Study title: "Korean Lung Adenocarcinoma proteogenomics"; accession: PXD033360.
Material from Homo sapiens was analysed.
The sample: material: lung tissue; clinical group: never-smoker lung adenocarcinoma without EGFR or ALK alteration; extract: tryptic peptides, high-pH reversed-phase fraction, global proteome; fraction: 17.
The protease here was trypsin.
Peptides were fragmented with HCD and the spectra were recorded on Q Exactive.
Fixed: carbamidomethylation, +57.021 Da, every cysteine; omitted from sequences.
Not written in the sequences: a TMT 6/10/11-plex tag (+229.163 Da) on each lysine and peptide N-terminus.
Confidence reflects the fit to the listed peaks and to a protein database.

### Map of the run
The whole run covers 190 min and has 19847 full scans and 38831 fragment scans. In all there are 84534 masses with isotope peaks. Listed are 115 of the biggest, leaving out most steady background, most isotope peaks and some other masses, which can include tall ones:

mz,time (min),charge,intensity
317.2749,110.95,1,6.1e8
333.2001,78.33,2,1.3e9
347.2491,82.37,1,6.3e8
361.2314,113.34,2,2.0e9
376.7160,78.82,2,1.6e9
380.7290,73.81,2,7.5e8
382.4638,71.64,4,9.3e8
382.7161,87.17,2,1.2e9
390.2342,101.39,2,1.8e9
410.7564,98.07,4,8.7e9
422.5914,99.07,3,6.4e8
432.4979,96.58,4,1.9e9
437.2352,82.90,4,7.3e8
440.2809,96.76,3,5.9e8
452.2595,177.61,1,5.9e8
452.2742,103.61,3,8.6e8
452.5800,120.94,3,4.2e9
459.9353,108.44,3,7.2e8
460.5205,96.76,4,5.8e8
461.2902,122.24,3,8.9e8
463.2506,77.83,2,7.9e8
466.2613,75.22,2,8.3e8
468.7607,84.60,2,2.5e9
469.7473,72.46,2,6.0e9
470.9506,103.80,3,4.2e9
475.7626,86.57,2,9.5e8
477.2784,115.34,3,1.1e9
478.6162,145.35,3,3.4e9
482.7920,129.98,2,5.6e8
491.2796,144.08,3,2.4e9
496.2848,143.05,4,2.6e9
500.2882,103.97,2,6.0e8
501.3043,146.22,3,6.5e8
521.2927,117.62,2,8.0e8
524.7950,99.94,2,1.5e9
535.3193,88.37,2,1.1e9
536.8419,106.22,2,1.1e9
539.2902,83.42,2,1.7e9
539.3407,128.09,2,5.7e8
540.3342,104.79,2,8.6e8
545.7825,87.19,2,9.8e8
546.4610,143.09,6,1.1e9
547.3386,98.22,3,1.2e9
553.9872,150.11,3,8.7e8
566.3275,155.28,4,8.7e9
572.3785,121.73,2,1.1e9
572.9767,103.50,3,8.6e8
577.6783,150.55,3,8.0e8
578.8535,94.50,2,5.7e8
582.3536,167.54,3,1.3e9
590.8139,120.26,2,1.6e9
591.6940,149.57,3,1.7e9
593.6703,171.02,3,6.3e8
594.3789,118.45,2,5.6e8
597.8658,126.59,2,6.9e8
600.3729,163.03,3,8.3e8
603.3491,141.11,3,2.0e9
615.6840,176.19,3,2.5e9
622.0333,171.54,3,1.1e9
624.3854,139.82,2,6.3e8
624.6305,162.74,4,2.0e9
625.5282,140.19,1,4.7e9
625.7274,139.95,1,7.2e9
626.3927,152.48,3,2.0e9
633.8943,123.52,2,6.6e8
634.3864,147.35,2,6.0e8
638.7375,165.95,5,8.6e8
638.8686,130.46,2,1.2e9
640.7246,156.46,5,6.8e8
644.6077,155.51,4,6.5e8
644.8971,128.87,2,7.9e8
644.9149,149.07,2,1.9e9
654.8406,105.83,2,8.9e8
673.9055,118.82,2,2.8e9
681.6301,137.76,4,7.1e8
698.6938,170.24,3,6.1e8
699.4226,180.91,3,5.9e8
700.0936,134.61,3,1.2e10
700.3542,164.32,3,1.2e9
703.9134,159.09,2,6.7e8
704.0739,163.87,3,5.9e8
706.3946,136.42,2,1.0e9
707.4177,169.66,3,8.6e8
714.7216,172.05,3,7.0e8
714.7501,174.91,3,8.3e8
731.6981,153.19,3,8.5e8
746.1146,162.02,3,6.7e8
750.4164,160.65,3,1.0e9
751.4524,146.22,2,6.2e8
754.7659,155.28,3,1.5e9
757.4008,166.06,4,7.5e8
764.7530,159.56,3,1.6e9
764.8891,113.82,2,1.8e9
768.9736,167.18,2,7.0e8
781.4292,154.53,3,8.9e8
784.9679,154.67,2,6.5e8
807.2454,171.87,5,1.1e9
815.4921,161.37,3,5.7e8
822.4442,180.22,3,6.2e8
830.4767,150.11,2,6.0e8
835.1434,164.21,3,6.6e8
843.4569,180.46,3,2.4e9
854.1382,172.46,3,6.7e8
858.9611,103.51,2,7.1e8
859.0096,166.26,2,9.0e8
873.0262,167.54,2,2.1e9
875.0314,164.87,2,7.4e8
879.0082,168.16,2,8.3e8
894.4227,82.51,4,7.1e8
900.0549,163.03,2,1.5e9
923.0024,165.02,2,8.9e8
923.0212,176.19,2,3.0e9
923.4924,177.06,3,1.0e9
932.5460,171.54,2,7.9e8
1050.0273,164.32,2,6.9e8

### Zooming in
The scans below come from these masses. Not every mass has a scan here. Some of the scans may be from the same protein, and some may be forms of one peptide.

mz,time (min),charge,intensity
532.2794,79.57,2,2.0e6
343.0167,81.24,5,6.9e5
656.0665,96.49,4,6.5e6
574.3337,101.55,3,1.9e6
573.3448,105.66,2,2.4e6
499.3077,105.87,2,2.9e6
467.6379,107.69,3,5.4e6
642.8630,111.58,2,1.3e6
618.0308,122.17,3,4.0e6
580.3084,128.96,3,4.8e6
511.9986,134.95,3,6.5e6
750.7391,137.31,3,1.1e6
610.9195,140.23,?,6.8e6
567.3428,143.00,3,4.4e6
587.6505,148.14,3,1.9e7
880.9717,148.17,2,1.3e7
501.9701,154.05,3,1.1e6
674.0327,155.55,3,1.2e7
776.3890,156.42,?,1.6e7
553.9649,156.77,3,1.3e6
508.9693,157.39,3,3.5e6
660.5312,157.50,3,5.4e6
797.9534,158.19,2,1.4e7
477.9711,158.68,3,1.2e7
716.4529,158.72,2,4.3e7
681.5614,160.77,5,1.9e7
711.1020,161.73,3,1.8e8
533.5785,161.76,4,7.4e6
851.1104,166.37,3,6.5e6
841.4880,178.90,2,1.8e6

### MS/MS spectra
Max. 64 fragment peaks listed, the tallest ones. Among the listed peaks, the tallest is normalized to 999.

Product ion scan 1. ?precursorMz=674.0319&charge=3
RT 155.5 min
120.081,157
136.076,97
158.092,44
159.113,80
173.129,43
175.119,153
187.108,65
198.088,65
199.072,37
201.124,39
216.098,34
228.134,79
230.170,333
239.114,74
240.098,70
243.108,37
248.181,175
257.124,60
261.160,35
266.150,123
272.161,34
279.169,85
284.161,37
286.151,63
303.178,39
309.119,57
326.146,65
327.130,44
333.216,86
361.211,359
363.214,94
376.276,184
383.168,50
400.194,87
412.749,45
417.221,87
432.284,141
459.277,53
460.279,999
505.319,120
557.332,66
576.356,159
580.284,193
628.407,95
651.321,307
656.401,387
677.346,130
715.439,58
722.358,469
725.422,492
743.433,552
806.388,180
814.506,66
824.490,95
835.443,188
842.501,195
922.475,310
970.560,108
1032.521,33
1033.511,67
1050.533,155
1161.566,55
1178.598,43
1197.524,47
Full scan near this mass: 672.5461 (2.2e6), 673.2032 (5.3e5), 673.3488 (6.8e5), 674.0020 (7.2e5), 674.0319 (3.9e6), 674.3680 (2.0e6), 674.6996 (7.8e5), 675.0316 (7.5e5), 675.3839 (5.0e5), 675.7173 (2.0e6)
Peak annotations:
- 136.076: imm(Y)
- 158.092: y1-NH3
- 159.113: int VS-CO
- 173.129: int SL-CO
- 175.119: y1
- 187.108: int VS
- 198.088: int QS-H2O
- 201.124: int SL
- 216.098: int QS
- 228.134: int VQ
- 230.170: whole tag
- 243.108: int NQ
- 257.124: int QQ
- 266.150: int PVS-H2O
- 272.161: int SLA
- 284.161: int PVS
- 286.151: y2-NH3
- 303.178: y2
- 333.216: a1
- 361.211: b1
- 400.194: y3-NH3
- 417.221: y3
- 432.284: a2
- 460.279: b2
- 557.332: b3
- 580.284: y4
- 628.407: a4
- 651.321: y5
- 656.401: b4
- 715.439: a5
- 722.358: y6
- 725.422: b5-H2O
- 743.433: b5
- 814.506: a6
- 824.490: b6-H2O
- 835.443: y7
- 842.501: b6
- 922.475: y8
- 970.560: b7
- 1032.521: y9-H2O
- 1033.511: y9-NH3
- 1050.533: y9
- 1161.566: y10-NH3
- 1178.598: y10
Best candidate: MVPVSVQQSLAAYNQR
Reliability: 0.99
Source protein: Programmed cell death 6-interacting protein (PDCD6IP, Q8WUM4)

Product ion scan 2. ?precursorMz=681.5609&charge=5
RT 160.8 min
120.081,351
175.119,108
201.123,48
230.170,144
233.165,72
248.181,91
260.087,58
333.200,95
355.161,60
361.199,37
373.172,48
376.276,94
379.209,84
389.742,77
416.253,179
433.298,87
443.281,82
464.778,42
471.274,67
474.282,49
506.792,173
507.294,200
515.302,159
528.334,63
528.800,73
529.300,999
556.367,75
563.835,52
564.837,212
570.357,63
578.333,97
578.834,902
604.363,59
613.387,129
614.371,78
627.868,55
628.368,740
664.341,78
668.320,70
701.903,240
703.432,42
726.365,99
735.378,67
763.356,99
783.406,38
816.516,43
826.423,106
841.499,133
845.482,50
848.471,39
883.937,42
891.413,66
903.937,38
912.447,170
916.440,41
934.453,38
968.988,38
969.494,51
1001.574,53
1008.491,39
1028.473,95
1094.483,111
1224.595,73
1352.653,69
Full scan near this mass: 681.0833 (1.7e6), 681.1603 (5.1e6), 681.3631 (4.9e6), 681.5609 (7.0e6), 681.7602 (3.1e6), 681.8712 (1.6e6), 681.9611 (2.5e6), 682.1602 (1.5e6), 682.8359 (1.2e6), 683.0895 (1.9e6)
Peak annotations:
- 120.081: imm(F)
- 175.119: y1
- 201.123: int SL
- 230.170: whole tag
- 260.087: int GDS
- 361.199: y2
- 373.172: int IGDS
- 416.253: b3^2+
- 464.778: b4^2+
- 474.282: y3
- 529.300: b5^2+
- 578.834: b6^2+
- 628.368: b7^2+
- 701.903: b8^2+
- 763.356: y5
- 891.413: y6
- 1028.473: y7
- 1224.595: y9-CH4SO
- 1352.653: y10-CH4SO
Best candidate: DKEPEVVFIGDSLVQLM(+15.99)HQCEIWR with an M+1 precursor
Reliability: 0.98
Source protein: Platelet-activating factor acetylhydrolase IB subunit alpha1 (PAFAH1B3, Q15102)

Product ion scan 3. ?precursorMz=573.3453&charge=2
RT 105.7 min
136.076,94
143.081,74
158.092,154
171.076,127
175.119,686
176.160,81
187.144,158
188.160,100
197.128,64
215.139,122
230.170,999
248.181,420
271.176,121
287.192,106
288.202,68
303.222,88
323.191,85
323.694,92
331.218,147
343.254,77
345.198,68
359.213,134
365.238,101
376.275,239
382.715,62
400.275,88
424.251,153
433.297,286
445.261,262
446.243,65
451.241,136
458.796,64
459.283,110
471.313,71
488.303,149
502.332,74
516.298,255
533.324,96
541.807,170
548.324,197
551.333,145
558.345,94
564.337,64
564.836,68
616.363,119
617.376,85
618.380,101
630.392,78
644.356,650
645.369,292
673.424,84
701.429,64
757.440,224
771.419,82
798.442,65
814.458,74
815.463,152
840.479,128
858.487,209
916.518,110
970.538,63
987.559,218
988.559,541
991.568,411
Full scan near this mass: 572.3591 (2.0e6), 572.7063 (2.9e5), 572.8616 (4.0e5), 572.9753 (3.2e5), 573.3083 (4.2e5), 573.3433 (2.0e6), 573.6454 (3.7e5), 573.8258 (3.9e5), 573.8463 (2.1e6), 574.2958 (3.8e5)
Peak annotations:
- 158.092: y1-NH3
- 175.119: y1
- 230.170: whole tag
- 271.176: y2-NH3
- 288.202: y2
- 303.222: a1
- 331.218: b1
- 445.261: b2
- 488.303: a3
- 502.332: y4
- 516.298: b3
- 564.337: precursor-H2O^2+
- 564.836: precursor-NH3^2+
- 616.363: a4
- 630.392: y5
- 644.356: b4
- 701.429: y6
- 757.440: b5
- 798.442: y7-NH3
- 840.479: b6-H2O
- 858.487: b6
Best candidate: TNAQLTIR
Reliability: 0.99
Source protein: UV radiation resistance-associated gene protein (UVRAG, Q9P2Y5)

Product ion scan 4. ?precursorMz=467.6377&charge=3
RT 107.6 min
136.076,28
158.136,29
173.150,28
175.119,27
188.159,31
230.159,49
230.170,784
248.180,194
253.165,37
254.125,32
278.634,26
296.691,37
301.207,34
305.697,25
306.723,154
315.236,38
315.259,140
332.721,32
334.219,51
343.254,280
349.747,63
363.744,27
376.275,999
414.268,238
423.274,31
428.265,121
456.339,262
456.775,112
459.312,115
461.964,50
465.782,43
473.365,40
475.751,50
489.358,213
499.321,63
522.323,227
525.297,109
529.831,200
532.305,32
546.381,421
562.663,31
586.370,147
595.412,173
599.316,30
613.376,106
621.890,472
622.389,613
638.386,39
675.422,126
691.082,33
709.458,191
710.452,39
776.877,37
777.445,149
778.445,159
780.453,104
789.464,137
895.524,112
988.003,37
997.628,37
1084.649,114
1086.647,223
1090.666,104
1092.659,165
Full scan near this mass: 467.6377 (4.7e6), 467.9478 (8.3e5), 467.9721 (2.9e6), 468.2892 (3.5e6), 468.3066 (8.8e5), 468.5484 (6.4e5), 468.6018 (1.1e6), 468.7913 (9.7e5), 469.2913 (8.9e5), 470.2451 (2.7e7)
Peak annotations:
- 230.170: whole tag
- 306.723: b3^2+
- 315.259: a1
- 343.254: b1
- 363.744: b4^2+
- 376.275: y1
- 428.265: b5^2+
- 456.339: b2
- 456.775: b6^2+
- 461.964: precursor-NH3^3+
- 489.358: y2
- 529.831: y7^2+
- 546.381: y3
- 595.412: b3-NH3
- 675.422: y4
- 709.458: b4-NH3
- 789.464: y5
- 895.524: b6-NH3
Best candidate: IIRNEGIK
Reliability: 0.98
Source protein: Mitochondrial glutathione transporter SLC25A40 (SLC25A40, Q8TBP6)

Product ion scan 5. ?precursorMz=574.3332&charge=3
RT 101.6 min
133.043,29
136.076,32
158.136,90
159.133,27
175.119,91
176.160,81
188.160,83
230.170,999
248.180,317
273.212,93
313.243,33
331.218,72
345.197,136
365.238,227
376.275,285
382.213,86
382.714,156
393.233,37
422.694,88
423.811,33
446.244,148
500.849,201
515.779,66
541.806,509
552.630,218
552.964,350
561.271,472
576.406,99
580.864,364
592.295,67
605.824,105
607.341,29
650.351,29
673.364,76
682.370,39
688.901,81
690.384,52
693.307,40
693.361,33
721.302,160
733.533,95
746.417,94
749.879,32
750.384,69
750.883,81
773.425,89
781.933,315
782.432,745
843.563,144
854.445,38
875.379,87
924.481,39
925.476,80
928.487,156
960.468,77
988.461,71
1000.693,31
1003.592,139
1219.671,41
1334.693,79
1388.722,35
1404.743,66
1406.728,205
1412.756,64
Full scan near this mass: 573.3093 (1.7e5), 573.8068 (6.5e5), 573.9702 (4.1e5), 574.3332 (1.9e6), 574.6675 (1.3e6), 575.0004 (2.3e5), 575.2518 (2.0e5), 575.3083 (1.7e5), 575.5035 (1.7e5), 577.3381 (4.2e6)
Peak annotations:
- 133.043: imm(C(cam))
- 230.170: whole tag
- 345.197: b1
- 376.275: y1
- 423.811: y3^2+
- 446.244: b2
- 500.849: y5^2+
- 561.271: b3
- 580.864: y6^2+
- 673.364: b8^2+
- 688.901: y8^2+
- 693.307: a4
- 721.302: b4
- 733.533: y2
- 875.379: b6
- 960.468: a7
- 988.461: b7
- 1000.693: y5
Best candidate: DTDCPGIKK
Reliability: 0.99
Source protein: Elafin (PI3, P19957)

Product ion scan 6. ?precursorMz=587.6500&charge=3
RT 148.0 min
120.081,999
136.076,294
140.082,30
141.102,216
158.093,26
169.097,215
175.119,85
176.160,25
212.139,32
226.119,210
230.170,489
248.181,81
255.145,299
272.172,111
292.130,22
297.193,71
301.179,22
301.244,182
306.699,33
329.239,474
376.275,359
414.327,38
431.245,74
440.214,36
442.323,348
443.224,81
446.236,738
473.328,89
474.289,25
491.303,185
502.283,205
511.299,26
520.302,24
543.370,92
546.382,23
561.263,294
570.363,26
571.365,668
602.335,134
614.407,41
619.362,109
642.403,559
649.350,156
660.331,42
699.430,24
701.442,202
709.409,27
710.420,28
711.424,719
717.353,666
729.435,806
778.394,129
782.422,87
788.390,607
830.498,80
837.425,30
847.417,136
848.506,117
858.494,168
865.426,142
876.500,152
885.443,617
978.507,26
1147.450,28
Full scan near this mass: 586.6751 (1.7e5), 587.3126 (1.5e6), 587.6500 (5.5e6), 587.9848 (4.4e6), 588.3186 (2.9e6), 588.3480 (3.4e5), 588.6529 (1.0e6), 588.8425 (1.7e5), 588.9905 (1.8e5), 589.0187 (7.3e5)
Peak annotations:
- 120.081: imm(F)
- 141.102: int PA-CO
- 158.093: y1-NH3
- 169.097: int PA
- 175.119: y1
- 226.119: int PAG
- 230.170: whole tag
- 255.145: y2-NH3
- 272.172: y2
- 301.244: a1
- 329.239: b1
- 414.327: a2
- 440.214: int PAGVD
- 442.323: b2
- 443.224: y9^2+
- 446.236: y4
- 543.370: a3
- 561.263: y5
- 571.365: b3
- 614.407: a4
- 642.403: b4
- 660.331: y6
- 701.442: a5
- 711.424: b5-H2O
- 717.353: y7
- 729.435: b5
- 788.390: y8
- 848.506: a6
- 858.494: b6-H2O
- 876.500: b6
- 885.443: y9
Best candidate: VIEASFPAGVDSSPR
Reliability: 0.99
Source protein: Carbonic anhydrase 9 (CA9, Q16790)

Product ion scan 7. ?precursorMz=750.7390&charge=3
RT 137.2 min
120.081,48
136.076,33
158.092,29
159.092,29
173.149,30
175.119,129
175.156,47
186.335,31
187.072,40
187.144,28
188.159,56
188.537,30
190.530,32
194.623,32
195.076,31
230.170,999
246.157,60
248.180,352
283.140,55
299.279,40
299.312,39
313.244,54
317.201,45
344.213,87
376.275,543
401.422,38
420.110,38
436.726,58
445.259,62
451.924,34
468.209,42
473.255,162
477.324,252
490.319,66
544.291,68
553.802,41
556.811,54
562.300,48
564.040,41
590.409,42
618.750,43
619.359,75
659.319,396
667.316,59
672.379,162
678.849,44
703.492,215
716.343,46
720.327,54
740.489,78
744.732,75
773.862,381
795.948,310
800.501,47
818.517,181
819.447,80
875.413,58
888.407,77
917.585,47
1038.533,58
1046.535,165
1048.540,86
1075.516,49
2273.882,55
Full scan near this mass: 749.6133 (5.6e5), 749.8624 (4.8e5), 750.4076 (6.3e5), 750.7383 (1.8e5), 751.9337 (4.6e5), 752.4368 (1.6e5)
Peak annotations:
- 187.072: int AN(+0.98)
- 230.170: whole tag
- 344.213: b1
- 376.275: y1
- 436.726: b6^2+
- 445.259: a2
- 473.255: b2
- 477.324: y2
- 544.291: b3
- 590.409: y3
- 659.319: b4
- 703.492: y4
- 716.343: b5
- 744.732: precursor-NH3^3+
- 773.862: b12^2+
- 795.948: y12^2+
- 800.501: y5-H2O
- 818.517: y5
- 917.585: y6
Best candidate: NEAN(+0.98)GRETTEVDLLTK with an M+1 precursor
Reliability: 0.90
Source protein: ATP-binding cassette sub-family F member 2 (ABCF2, Q9UG63)

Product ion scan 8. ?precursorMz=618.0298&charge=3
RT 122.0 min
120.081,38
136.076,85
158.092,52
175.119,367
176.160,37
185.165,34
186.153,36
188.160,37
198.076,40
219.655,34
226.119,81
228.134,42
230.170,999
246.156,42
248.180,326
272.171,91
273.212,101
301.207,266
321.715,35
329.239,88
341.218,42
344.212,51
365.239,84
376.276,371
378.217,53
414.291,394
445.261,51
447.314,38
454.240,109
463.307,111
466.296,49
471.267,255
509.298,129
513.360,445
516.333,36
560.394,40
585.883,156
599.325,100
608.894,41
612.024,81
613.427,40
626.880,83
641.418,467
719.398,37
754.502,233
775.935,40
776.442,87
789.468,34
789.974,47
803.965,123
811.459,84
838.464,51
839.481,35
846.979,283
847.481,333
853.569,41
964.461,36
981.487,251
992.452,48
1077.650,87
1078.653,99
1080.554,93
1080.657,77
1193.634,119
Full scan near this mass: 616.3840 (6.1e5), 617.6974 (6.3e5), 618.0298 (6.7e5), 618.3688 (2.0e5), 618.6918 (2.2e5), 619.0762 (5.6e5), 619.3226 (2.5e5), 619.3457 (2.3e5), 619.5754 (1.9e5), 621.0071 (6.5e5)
Peak annotations:
- 158.092: y1-NH3
- 175.119: y1
- 226.119: int QP
- 228.134: int VQ
- 230.170: whole tag
- 246.156: y2
- 273.212: a1
- 301.207: b1
- 341.218: int IVQ
- 378.217: y6^2+
- 414.291: b2
- 454.240: y4-NH3
- 471.267: y4
- 513.360: b3
- 599.325: y5
- 612.024: precursor-NH3^3+
- 613.427: a4
- 626.880: b9^2+
- 641.418: b4
- 719.398: y12^2+
- 754.502: b5
- 775.935: y13^2+
- 776.442: y13^2+ M+1
- 853.569: b6
- 981.487: y8-NH3
- 1078.653: b8-H2O
- 1080.554: y9-NH3
- 1193.634: y10-NH3
Best candidate: AIVQLVNERQPQAR with an M+1 precursor
Reliability: 0.99
Source protein: Platelet-activating factor acetylhydrolase IB subunit alpha1 (PAFAH1B3, Q15102)

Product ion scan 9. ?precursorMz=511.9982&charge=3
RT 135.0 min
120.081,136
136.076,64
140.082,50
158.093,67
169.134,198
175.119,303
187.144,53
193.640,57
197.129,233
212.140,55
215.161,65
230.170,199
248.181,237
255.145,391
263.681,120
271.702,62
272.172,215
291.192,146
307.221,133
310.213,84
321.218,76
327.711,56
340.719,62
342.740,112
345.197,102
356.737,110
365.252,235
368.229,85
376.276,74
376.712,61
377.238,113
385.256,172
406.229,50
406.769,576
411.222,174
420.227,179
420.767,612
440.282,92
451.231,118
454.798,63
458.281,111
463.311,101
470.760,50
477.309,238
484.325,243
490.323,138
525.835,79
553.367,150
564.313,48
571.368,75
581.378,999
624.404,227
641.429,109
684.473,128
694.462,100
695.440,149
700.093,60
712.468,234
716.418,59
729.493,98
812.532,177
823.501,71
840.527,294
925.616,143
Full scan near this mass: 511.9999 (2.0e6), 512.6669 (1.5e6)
Peak annotations:
- 158.093: y1-NH3
- 169.134: int PV-CO
- 175.119: y1
- 193.640: b1^2+
- 197.129: int PV
- 230.170: whole tag
- 255.145: y2-NH3
- 272.172: y2
- 291.192: y5^2+
- 310.213: int LPV
- 321.218: b4^2+
- 356.737: b5^2+
- 368.229: y3-NH3
- 385.256: y3
- 420.767: b6^2+
- 440.282: b2-NH3
- 477.309: b7^2+
- 484.325: y4
- 525.835: b8^2+
- 553.367: b3-NH3
- 581.378: y5
- 624.404: b4-NH3
- 641.429: b4
- 684.473: a5
- 694.462: y6
- 695.440: b5-NH3
- 712.468: b5
- 812.532: a6
- 823.501: b6-NH3
- 840.527: b6
Best candidate: RALAAQLPVLPR
Reliability: 0.99
Source protein: Oxaloacetate tautomerase FAHD2A, mitochondrial (FAHD2A, Q96GK7)

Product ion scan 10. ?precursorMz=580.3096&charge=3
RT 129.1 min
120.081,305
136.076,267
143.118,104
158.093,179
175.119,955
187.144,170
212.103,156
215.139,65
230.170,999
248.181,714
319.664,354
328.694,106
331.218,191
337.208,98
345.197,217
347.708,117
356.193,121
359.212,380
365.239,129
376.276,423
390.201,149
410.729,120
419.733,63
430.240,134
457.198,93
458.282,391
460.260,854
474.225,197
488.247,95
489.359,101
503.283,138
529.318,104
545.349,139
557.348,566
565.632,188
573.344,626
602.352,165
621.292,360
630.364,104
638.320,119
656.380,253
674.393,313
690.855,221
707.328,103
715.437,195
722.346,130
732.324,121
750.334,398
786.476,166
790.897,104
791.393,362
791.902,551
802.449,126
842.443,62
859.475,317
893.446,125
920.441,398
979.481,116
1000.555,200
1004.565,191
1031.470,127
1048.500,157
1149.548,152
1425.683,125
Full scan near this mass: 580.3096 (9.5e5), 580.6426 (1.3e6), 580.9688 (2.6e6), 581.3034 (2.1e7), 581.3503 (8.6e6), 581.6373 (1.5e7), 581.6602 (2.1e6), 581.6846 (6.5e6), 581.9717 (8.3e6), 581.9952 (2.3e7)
Peak annotations:
- 120.081: imm(F)
- 158.093: y1-NH3
- 175.119: y1
- 187.144: int TL-CO
- 215.139: int TL
- 230.170: whole tag
- 319.664: y4^2+
- 331.218: y2
- 359.212: b1
- 390.201: int LEF
- 460.260: b2
- 474.225: y3-NH3
- 545.349: a3
- 573.344: b3
- 621.292: y4-NH3
- 638.320: y4
- 656.380: b4-H2O
- 674.393: b4
- 690.855: y11^2+
- 750.334: y5-NH3
- 802.449: b5
- 842.443: b6-NH3
- 859.475: b6
- 920.441: y7-NH3
- 1048.500: y8-NH3
- 1149.548: y9-NH3
Best candidate: ETLTQGLEFCRR
Reliability: 0.99
Source protein: Lanosterol synthase (LSS, P48449)

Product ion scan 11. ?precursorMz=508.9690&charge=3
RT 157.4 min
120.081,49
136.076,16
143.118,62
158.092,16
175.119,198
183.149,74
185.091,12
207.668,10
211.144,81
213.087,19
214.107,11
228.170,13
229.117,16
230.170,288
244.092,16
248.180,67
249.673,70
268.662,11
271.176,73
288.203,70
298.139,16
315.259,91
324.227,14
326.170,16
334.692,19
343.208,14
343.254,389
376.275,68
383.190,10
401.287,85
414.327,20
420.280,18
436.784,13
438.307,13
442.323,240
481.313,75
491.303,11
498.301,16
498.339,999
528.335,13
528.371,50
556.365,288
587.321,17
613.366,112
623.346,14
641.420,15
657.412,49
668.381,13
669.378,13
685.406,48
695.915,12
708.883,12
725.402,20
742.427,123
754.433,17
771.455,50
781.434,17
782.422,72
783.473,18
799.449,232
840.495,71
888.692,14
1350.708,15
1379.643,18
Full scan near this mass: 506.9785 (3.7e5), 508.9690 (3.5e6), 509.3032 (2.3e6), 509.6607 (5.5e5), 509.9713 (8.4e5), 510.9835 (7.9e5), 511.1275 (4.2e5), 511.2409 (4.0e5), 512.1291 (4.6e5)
Peak annotations:
- 158.092: y1-NH3
- 175.119: y1
- 183.149: int PL-CO
- 185.091: int DP-CO
- 211.144: int PL
- 213.087: int DP
- 229.117: int ID
- 230.170: whole tag
- 244.092: int NE
- 249.673: y4^2+
- 271.176: y2-NH3
- 288.203: y2
- 315.259: a1
- 324.227: int PLL
- 326.170: int IDP
- 343.254: b1
- 383.190: int GIDP
- 401.287: y3
- 414.327: a2
- 442.323: b2
- 481.313: y4-NH3
- 498.339: y4
- 528.371: a3
- 556.365: b3
- 613.366: y5
- 657.412: a4
- 668.381: b4-NH3
- 685.406: b4
- 725.402: b5-NH3
- 742.427: b5
- 771.455: a6
- 781.434: b6-H2O
- 782.422: b6-NH3
- 783.473: y7
- 799.449: b6
- 840.495: y8
Best candidate: IVNEGGIDPLLR
Reliability: 0.99
Source protein: Peroxidasin homolog (PXDN, Q92626)

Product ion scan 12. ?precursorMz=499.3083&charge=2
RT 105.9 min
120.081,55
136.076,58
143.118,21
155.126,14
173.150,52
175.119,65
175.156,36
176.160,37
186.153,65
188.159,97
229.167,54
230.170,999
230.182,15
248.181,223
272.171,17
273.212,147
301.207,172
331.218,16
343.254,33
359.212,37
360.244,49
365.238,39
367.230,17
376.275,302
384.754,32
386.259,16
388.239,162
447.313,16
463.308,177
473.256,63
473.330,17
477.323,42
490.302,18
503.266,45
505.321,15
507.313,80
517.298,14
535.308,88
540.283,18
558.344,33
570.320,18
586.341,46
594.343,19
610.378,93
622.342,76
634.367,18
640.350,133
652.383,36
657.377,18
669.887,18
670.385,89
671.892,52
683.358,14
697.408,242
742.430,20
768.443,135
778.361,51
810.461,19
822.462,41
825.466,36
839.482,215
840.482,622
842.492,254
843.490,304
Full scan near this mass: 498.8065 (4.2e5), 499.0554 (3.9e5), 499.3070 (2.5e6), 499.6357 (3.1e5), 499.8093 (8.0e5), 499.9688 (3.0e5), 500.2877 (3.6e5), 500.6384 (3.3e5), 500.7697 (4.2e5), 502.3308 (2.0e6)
Peak annotations: no assignments
Best candidate: no peptide assigned

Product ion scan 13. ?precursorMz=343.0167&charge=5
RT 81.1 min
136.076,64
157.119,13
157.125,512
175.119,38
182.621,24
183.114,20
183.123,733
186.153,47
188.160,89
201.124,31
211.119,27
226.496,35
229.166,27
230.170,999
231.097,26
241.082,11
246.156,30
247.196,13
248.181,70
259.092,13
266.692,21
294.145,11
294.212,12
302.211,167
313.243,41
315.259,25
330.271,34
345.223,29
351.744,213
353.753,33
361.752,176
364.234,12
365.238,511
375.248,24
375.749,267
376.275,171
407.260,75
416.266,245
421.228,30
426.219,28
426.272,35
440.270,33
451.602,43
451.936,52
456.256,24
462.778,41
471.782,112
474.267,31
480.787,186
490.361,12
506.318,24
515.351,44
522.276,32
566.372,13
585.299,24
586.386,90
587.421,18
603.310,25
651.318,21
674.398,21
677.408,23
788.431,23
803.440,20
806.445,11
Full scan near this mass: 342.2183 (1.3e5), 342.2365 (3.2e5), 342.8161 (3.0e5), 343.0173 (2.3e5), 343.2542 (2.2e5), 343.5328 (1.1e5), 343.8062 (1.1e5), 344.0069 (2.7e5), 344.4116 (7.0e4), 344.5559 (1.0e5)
Peak annotations:
- 136.076: imm(Y)
- 230.170: whole tag
- 266.692: y2^2+
- 302.211: y3^2+
- 351.744: y4^2+
- 375.749: b2^2+
- 376.275: y1
- 407.260: y5-H2O^2+
- 416.266: y5^2+
- 440.270: b3^2+
- 456.256: int EVAR
- 471.782: y6-H2O^2+
- 480.787: y6^2+
- 515.351: y2-NH3
- 586.386: y3-NH3
Best candidate: KYEEVARK with an M+1 precursor
Reliability: 0.99
Source protein: Tropomyosin alpha-1 chain (TPM1, P09493) (or a close relative)

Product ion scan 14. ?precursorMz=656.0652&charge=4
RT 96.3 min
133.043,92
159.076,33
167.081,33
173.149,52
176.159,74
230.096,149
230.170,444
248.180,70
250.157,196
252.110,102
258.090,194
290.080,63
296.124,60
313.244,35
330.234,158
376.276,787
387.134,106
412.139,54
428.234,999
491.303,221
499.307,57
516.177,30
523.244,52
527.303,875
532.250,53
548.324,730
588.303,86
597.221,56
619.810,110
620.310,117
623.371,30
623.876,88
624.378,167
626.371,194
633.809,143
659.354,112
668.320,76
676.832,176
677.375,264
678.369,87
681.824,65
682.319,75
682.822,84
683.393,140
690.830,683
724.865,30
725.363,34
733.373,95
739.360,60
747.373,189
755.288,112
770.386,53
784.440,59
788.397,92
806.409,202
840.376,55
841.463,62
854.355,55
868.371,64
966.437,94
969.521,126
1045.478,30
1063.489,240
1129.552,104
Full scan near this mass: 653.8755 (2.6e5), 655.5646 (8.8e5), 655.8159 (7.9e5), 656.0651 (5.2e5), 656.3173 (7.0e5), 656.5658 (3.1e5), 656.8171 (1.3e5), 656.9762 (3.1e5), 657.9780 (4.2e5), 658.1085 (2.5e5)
Peak annotations:
- 133.043: imm(C(cam))
- 230.170: whole tag
- 376.276: y1
- 387.134: int PCE
- 412.139: int CHN
- 428.234: b2-CH4SO
- 491.303: y2
- 516.177: int PCEE
- 523.244: y7-H2O^2+
- 527.303: b3-CH4SO
- 532.250: y7^2+
- 548.324: y3
- 626.371: b4-CH4SO
- 659.354: y4-H2O
- 683.393: b5-CH4SO
- 784.440: b6-CH4SO
- 788.397: y5-H2O
- 806.409: y5
- 841.463: b7-CH4SO
- 966.437: y6
- 969.521: b8-CH4SO
- 1045.478: y7-H2O
- 1063.489: y7
- 1129.552: b9-CH4SO
Best candidate: M(+15.99)DVVGTGQCHNIPCEEGDK with an M+1 precursor
Reliability: 0.85
Source protein: Gamma-interferon-inducible protein 16 (IFI16, Q16666)

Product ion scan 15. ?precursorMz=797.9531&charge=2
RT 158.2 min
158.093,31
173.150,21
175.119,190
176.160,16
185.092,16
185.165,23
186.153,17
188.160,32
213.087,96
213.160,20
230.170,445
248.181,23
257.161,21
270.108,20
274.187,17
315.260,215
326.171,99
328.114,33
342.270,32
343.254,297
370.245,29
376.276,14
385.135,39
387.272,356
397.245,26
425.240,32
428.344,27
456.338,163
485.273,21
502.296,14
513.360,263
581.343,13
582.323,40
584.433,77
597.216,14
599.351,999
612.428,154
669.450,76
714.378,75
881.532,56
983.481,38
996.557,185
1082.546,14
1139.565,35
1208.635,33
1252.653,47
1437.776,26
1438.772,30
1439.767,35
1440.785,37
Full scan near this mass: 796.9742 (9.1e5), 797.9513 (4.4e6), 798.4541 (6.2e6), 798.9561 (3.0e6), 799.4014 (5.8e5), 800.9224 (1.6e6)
Peak annotations:
- 158.093: y1-NH3
- 175.119: y1
- 185.092: int PD-CO
- 185.165: int LV-CO
- 213.087: int PD
- 213.160: int LV
- 230.170: whole tag
- 257.161: y2-NH3
- 270.108: int GPD
- 274.187: y2
- 315.260: a1
- 326.171: int PDL
- 328.114: int PDD
- 343.254: b1
- 370.245: y3-NH3
- 385.135: int GPDD
- 387.272: y3
- 425.240: int PDLV
- 428.344: a2
- 456.338: b2
- 485.273: y4-NH3
- 502.296: y4
- 513.360: b3
- 581.343: y5-H2O
- 582.323: y5-NH3
- 584.433: a4
- 599.351: y5
- 612.428: b4
- 669.450: b5
- 714.378: y6
- 881.532: b7
- 983.481: y9
- 996.557: b8
- 1082.546: y10
- 1139.565: y11
- 1208.635: b10
- 1252.653: y12
Best candidate: ILGVGPDDPDLVR
Reliability: 0.99
Source protein: Lanosterol synthase (LSS, P48449)

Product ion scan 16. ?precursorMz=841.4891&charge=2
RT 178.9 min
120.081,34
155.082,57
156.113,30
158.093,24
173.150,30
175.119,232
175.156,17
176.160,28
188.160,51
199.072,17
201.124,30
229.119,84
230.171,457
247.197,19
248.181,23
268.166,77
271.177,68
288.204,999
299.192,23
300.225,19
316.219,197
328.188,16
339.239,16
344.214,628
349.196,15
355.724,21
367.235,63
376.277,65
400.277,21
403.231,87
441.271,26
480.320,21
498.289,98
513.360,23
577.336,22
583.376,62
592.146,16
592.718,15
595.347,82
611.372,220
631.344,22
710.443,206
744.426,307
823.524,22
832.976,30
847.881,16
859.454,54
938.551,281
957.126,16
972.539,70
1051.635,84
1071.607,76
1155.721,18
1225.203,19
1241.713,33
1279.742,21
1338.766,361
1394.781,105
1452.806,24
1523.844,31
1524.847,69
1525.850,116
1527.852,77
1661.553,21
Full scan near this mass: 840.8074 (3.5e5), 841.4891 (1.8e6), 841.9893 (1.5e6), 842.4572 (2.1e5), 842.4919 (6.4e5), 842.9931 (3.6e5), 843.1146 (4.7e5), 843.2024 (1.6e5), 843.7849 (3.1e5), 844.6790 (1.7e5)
Peak annotations:
- 155.082: int PG
- 158.093: y1-NH3
- 175.119: y1
- 201.124: int LD-CO
- 229.119: int LD
- 230.171: whole tag
- 268.166: int PGL
- 271.177: y2-NH3
- 288.204: y2
- 316.219: a1
- 328.188: int VLD
- 344.214: b1
- 367.235: int PGLV
- 403.231: y3
- 441.271: b2
- 480.320: int PGLVL
- 498.289: b3
- 583.376: a4
- 595.347: int PGLVLD
- 611.372: b4
- 631.344: y5
- 710.443: b5
- 744.426: y6
- 823.524: b6
- 832.976: precursor-NH3^2+
- 859.454: y7
- 938.551: b7
- 972.539: y8
- 1051.635: b8
- 1071.607: y9
- 1241.713: y11
- 1279.742: b10
- 1338.766: y12
- 1394.781: b11
Best candidate: NPGLVLDIVEDLR
Reliability: 0.99
Source protein: Deoxyhypusine synthase (DHPS, P49366)

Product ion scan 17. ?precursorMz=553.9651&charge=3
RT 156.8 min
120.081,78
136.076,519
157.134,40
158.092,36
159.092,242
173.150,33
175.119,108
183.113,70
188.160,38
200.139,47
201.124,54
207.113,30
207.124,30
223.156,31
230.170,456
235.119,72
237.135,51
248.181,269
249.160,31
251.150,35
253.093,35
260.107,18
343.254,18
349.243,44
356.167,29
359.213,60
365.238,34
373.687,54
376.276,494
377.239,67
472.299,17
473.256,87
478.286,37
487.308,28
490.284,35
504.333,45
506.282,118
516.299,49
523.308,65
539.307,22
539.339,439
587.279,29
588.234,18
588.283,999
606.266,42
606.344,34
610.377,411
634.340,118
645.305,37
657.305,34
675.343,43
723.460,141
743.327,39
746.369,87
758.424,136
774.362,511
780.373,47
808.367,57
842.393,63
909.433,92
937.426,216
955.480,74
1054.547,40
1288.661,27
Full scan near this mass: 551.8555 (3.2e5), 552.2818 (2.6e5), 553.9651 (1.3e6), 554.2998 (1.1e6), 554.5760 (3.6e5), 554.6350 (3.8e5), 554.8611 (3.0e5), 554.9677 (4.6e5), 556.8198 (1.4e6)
Peak annotations:
- 136.076: imm(Y)
- 159.092: imm(W)
- 230.170: whole tag
- 359.213: b1
- 376.276: y1
- 473.256: b2
- 539.339: y2
- 588.283: b3
- 610.377: y3
- 723.460: y4
- 746.369: a4
- 774.362: b4
- 909.433: a5
- 937.426: b5
Best candidate: ENDWYLAYK
Reliability: 0.99
Source protein: DNA mismatch repair protein Msh2 (MSH2, P43246)

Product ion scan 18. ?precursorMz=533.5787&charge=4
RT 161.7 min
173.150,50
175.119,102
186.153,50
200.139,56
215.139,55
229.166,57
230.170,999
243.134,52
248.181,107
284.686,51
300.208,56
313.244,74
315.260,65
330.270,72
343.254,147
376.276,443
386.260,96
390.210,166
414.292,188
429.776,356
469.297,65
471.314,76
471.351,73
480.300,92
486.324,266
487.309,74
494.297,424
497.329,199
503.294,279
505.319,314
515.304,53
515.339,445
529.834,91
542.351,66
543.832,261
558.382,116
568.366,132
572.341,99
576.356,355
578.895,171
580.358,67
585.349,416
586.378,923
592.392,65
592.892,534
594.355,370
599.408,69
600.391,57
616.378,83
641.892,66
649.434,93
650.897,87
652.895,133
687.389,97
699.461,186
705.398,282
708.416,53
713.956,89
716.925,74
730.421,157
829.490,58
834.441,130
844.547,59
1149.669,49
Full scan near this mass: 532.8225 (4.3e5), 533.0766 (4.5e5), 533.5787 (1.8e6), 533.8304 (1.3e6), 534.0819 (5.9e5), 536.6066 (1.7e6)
Peak annotations:
- 215.139: int LE-CO
- 230.170: whole tag
- 243.134: int LE
- 315.260: a1
- 343.254: b1
- 376.276: y1
- 414.292: b2
- 471.351: int KL
- 486.324: int QK
- 487.309: y2-H2O
- 497.329: b3-H2O
- 505.319: y2
- 515.339: b3
- 558.382: a4
- 568.366: b4-H2O
- 576.356: y3
- 586.378: b4
- 592.892: b7^2+
- 599.408: int LQK
- 600.391: int KLE
- 649.434: b8^2+
- 652.895: y7^2+
- 687.389: y4-H2O
- 699.461: b5
- 705.398: y4
- 708.416: y8-NH3^2+
- 713.956: b9^2+
- 716.925: y8^2+
- 834.441: y5
Best candidate: LATALQKLEEAEK
Reliability: 0.99
Source protein: Tropomyosin alpha-1 chain (TPM1, P09493) (or a close relative)

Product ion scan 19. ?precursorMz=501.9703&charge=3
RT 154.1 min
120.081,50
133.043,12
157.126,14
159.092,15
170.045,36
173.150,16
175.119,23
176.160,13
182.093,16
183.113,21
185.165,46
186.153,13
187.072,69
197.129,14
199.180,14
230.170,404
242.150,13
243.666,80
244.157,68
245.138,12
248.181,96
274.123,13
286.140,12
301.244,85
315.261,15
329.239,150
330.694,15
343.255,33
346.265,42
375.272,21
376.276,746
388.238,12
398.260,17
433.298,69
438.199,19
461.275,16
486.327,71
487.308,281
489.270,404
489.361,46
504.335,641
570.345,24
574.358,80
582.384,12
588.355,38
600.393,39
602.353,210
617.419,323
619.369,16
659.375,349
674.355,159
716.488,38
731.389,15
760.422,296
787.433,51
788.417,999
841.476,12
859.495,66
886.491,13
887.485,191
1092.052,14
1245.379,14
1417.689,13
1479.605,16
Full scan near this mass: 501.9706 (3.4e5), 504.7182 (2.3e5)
Peak annotations:
- 133.043: imm(C(cam))
- 187.072: int GE
- 230.170: whole tag
- 242.150: int LQ
- 244.157: y2-NH3^2+
- 274.123: int CL
- 286.140: int GEV
- 301.244: a1
- 329.239: b1
- 376.276: y1
- 461.275: a2
- 486.327: y2-H2O
- 487.308: y2-NH3
- 489.270: b2
- 504.335: y2
- 574.358: a3
- 600.393: y3-NH3
- 602.353: b3
- 617.419: y3
- 659.375: b4
- 716.488: y4
- 760.422: a5
- 788.417: b5
- 859.495: a6
- 887.485: b6
Best candidate: VCLGEVLQK
Reliability: 0.99
Source protein: DNA-directed RNA polymerase I subunit RPA1 (POLR1A, O95602)

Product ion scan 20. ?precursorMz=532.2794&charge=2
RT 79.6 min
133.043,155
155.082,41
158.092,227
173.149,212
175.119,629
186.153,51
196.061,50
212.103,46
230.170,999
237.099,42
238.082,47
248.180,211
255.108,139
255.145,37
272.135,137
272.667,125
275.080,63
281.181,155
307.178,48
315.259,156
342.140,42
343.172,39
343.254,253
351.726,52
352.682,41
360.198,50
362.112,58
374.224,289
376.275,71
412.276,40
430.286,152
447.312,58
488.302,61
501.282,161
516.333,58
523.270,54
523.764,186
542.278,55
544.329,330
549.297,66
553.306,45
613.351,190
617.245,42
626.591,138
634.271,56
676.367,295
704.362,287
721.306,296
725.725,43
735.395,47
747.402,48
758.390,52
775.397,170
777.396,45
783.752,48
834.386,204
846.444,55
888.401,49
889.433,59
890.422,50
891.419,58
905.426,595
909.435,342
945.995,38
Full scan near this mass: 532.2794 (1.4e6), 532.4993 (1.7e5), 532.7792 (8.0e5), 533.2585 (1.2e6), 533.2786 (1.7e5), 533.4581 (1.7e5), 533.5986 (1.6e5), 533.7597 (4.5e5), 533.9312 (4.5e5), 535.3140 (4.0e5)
Peak annotations:
- 133.043: imm(C(cam))
- 158.092: y1-NH3
- 175.119: y1
- 230.170: whole tag
- 272.135: y2-NH3
- 315.259: a1
- 343.172: y3-NH3
- 343.254: b1
- 360.198: y3
- 362.112: int SNC
- 412.276: b2-H2O
- 430.286: b2
- 516.333: a3
- 523.270: precursor-H2O^2+
- 523.764: precursor-NH3^2+
- 544.329: b3
- 617.245: y5-NH3
- 634.271: y5
- 676.367: a4
- 704.362: b4
- 721.306: y6
- 747.402: a5
- 775.397: b5
- 889.433: b6
Best candidate: LSNCANR
Reliability: 0.99
Source protein: Protein O-GlcNAcase (OGA, O60502)

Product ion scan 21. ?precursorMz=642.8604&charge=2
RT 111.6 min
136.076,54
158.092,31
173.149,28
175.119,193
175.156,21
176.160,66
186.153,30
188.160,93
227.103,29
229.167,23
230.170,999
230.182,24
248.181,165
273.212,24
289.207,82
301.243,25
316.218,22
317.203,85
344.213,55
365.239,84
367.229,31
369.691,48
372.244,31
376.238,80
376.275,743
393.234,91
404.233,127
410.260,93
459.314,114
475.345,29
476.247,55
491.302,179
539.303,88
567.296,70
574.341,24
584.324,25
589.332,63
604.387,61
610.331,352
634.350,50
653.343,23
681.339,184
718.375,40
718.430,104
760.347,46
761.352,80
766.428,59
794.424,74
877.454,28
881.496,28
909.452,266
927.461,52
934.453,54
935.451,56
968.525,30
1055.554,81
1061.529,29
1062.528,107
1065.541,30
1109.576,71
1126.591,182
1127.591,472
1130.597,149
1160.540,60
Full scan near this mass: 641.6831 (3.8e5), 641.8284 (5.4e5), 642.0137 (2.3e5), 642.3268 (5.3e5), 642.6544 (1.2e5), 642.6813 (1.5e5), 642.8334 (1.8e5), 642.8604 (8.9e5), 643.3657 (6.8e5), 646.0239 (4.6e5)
Peak annotations:
- 136.076: imm(Y)
- 230.170: whole tag
- 289.207: a1
- 317.203: b1
- 376.238: a2
- 376.275: y1
- 404.233: b2
- 491.302: y2
- 539.303: a3
- 567.296: b3
- 604.387: y3
- 634.350: precursor-NH3^2+
- 653.343: a4
- 681.339: b4
- 718.430: y4
- 766.428: a5
- 794.424: b5
- 881.496: y5
- 909.452: b6
- 968.525: y6
Best candidate: SSYNLDK
Reliability: 0.99
Source protein: C-C chemokine receptor-like 2 (CCRL2, O00421)

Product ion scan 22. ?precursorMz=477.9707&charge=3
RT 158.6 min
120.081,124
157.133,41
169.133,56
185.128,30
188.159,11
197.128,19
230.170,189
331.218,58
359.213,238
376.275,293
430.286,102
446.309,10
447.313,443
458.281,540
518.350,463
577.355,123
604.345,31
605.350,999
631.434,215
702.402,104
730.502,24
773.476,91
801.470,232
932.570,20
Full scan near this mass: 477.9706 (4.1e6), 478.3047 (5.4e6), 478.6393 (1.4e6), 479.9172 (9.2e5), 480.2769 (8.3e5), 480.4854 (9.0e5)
Peak annotations:
- 120.081: imm(F)
- 157.133: int LA-CO
- 169.133: int PV-CO
- 185.128: int LA
- 197.128: int PV
- 230.170: whole tag
- 331.218: a1
- 359.213: b1
- 376.275: y1
- 430.286: a2
- 447.313: y2
- 458.281: b2
- 518.350: y3
- 577.355: a3
- 605.350: b3
- 631.434: y4
- 702.402: b4
- 730.502: y5
- 773.476: a5
- 801.470: b5
Best candidate: EVFPVLAAK
Reliability: 0.99
Source protein: Programmed cell death 6-interacting protein (PDCD6IP, Q8WUM4)

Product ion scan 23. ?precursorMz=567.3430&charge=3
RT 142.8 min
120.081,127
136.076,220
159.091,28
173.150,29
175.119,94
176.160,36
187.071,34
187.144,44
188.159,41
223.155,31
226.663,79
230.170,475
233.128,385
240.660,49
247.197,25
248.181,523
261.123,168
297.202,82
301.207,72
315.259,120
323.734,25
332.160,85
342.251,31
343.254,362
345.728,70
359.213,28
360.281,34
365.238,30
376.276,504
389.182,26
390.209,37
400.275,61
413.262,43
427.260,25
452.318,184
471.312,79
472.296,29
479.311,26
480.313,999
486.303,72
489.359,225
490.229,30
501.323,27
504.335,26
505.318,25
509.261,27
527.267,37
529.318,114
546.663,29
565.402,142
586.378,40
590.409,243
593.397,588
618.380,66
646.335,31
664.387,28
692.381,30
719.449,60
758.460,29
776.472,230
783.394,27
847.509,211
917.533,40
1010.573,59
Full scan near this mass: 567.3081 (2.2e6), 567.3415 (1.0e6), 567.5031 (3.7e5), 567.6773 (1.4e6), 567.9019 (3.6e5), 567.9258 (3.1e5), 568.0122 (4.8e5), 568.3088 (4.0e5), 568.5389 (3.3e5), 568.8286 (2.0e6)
Peak annotations:
- 136.076: imm(Y)
- 187.071: int GE
- 230.170: whole tag
- 233.128: int PY-CO
- 240.660: b2^2+
- 261.123: int PY
- 297.202: b3^2+
- 315.259: a1
- 332.160: int PYA
- 343.254: b1
- 345.728: b4^2+
- 376.276: y1
- 389.182: int PYAG
- 427.260: b5^2+
- 452.318: a2
- 480.313: b2
- 489.359: y2
- 565.402: a3
- 590.409: y3
- 593.397: b3
- 719.449: y4
- 758.460: y5-H2O
- 776.472: y5
- 847.509: y6
- 1010.573: y7
Best candidate: LHIPYAGETLK
Reliability: 0.99
Source protein: BRISC and BRCA1-A complex member 2 (BABAM2, Q9NXR7)

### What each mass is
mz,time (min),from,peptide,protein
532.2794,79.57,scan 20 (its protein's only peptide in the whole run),LSNCANR,OGA (rests on one peptide)
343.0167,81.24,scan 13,KYEEVARK with an M+1 precursor,TPM1 (or a close relative)
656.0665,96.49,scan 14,M(+15.99)DVVGTGQCHNIPCEEGDK with an M+1 precursor,IFI16
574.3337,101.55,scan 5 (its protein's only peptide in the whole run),DTDCPGIKK,PI3 (rests on one peptide)
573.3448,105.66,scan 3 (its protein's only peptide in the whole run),TNAQLTIR,UVRAG (rests on one peptide)
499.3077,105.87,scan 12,not assigned,-
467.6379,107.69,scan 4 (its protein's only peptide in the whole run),IIRNEGIK,SLC25A40 (rests on one peptide)
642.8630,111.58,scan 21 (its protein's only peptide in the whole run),SSYNLDK,CCRL2 (rests on one peptide)
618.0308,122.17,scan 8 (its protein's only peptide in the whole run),AIVQLVNERQPQAR with an M+1 precursor,PAFAH1B3 (rests on one peptide)
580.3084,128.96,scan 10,ETLTQGLEFCRR,LSS
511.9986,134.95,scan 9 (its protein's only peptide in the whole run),RALAAQLPVLPR,FAHD2A (rests on one peptide)
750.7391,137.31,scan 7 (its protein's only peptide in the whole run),NEAN(+0.98)GRETTEVDLLTK with an M+1 precursor,ABCF2 (rests on one peptide)
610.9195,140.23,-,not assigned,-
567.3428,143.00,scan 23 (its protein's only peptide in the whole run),LHIPYAGETLK,BABAM2 (rests on one peptide)
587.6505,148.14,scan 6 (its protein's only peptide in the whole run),VIEASFPAGVDSSPR,CA9 (rests on one peptide)
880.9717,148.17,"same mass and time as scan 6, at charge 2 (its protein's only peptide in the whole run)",VIEASFPAGVDSSPR,CA9 (rests on one peptide)
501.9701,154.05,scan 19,VCLGEVLQK,POLR1A
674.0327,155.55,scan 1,MVPVSVQQSLAAYNQR,PDCD6IP
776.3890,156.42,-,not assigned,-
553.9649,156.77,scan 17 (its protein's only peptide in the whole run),ENDWYLAYK,MSH2 (rests on one peptide)
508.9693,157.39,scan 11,IVNEGGIDPLLR,PXDN
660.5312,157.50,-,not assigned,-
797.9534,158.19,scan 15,ILGVGPDDPDLVR,LSS
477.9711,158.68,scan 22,EVFPVLAAK,PDCD6IP
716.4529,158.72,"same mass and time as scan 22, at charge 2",EVFPVLAAK,PDCD6IP
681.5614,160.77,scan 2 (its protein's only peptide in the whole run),DKEPEVVFIGDSLVQLM(+15.99)HQCEIWR with an M+1 precursor,PAFAH1B3 (rests on one peptide)
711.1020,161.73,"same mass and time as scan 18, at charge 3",LATALQKLEEAEK,TPM1 (or a close relative)
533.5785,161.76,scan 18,LATALQKLEEAEK,TPM1 (or a close relative)
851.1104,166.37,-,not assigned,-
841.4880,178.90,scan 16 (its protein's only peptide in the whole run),NPGLVLDIVEDLR,DHPS (rests on one peptide)

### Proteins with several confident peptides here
- Scans 1 and 22: 2 peptides of Programmed cell death 6-interacting protein (PDCD6IP, Q8WUM4). These scans cover residues 240-248 and 358-373 of its 868 residues.
- Scans 2 and 8: 2 peptides of Platelet-activating factor acetylhydrolase IB subunit alpha1 (PAFAH1B3, Q15102). These scans cover residues 36-59 and 119-132 of its 231 residues.
- Scans 10 and 15: 2 peptides of Lanosterol synthase (LSS, P48449). These scans cover residues 163-175 and 558-569 of its 732 residues.
- Scans 13 and 18: 2 peptides of Tropomyosin alpha-1 chain (TPM1, P09493). These scans cover residues 106-118 and 161-168 of its 284 residues. Each could also come from a close relative.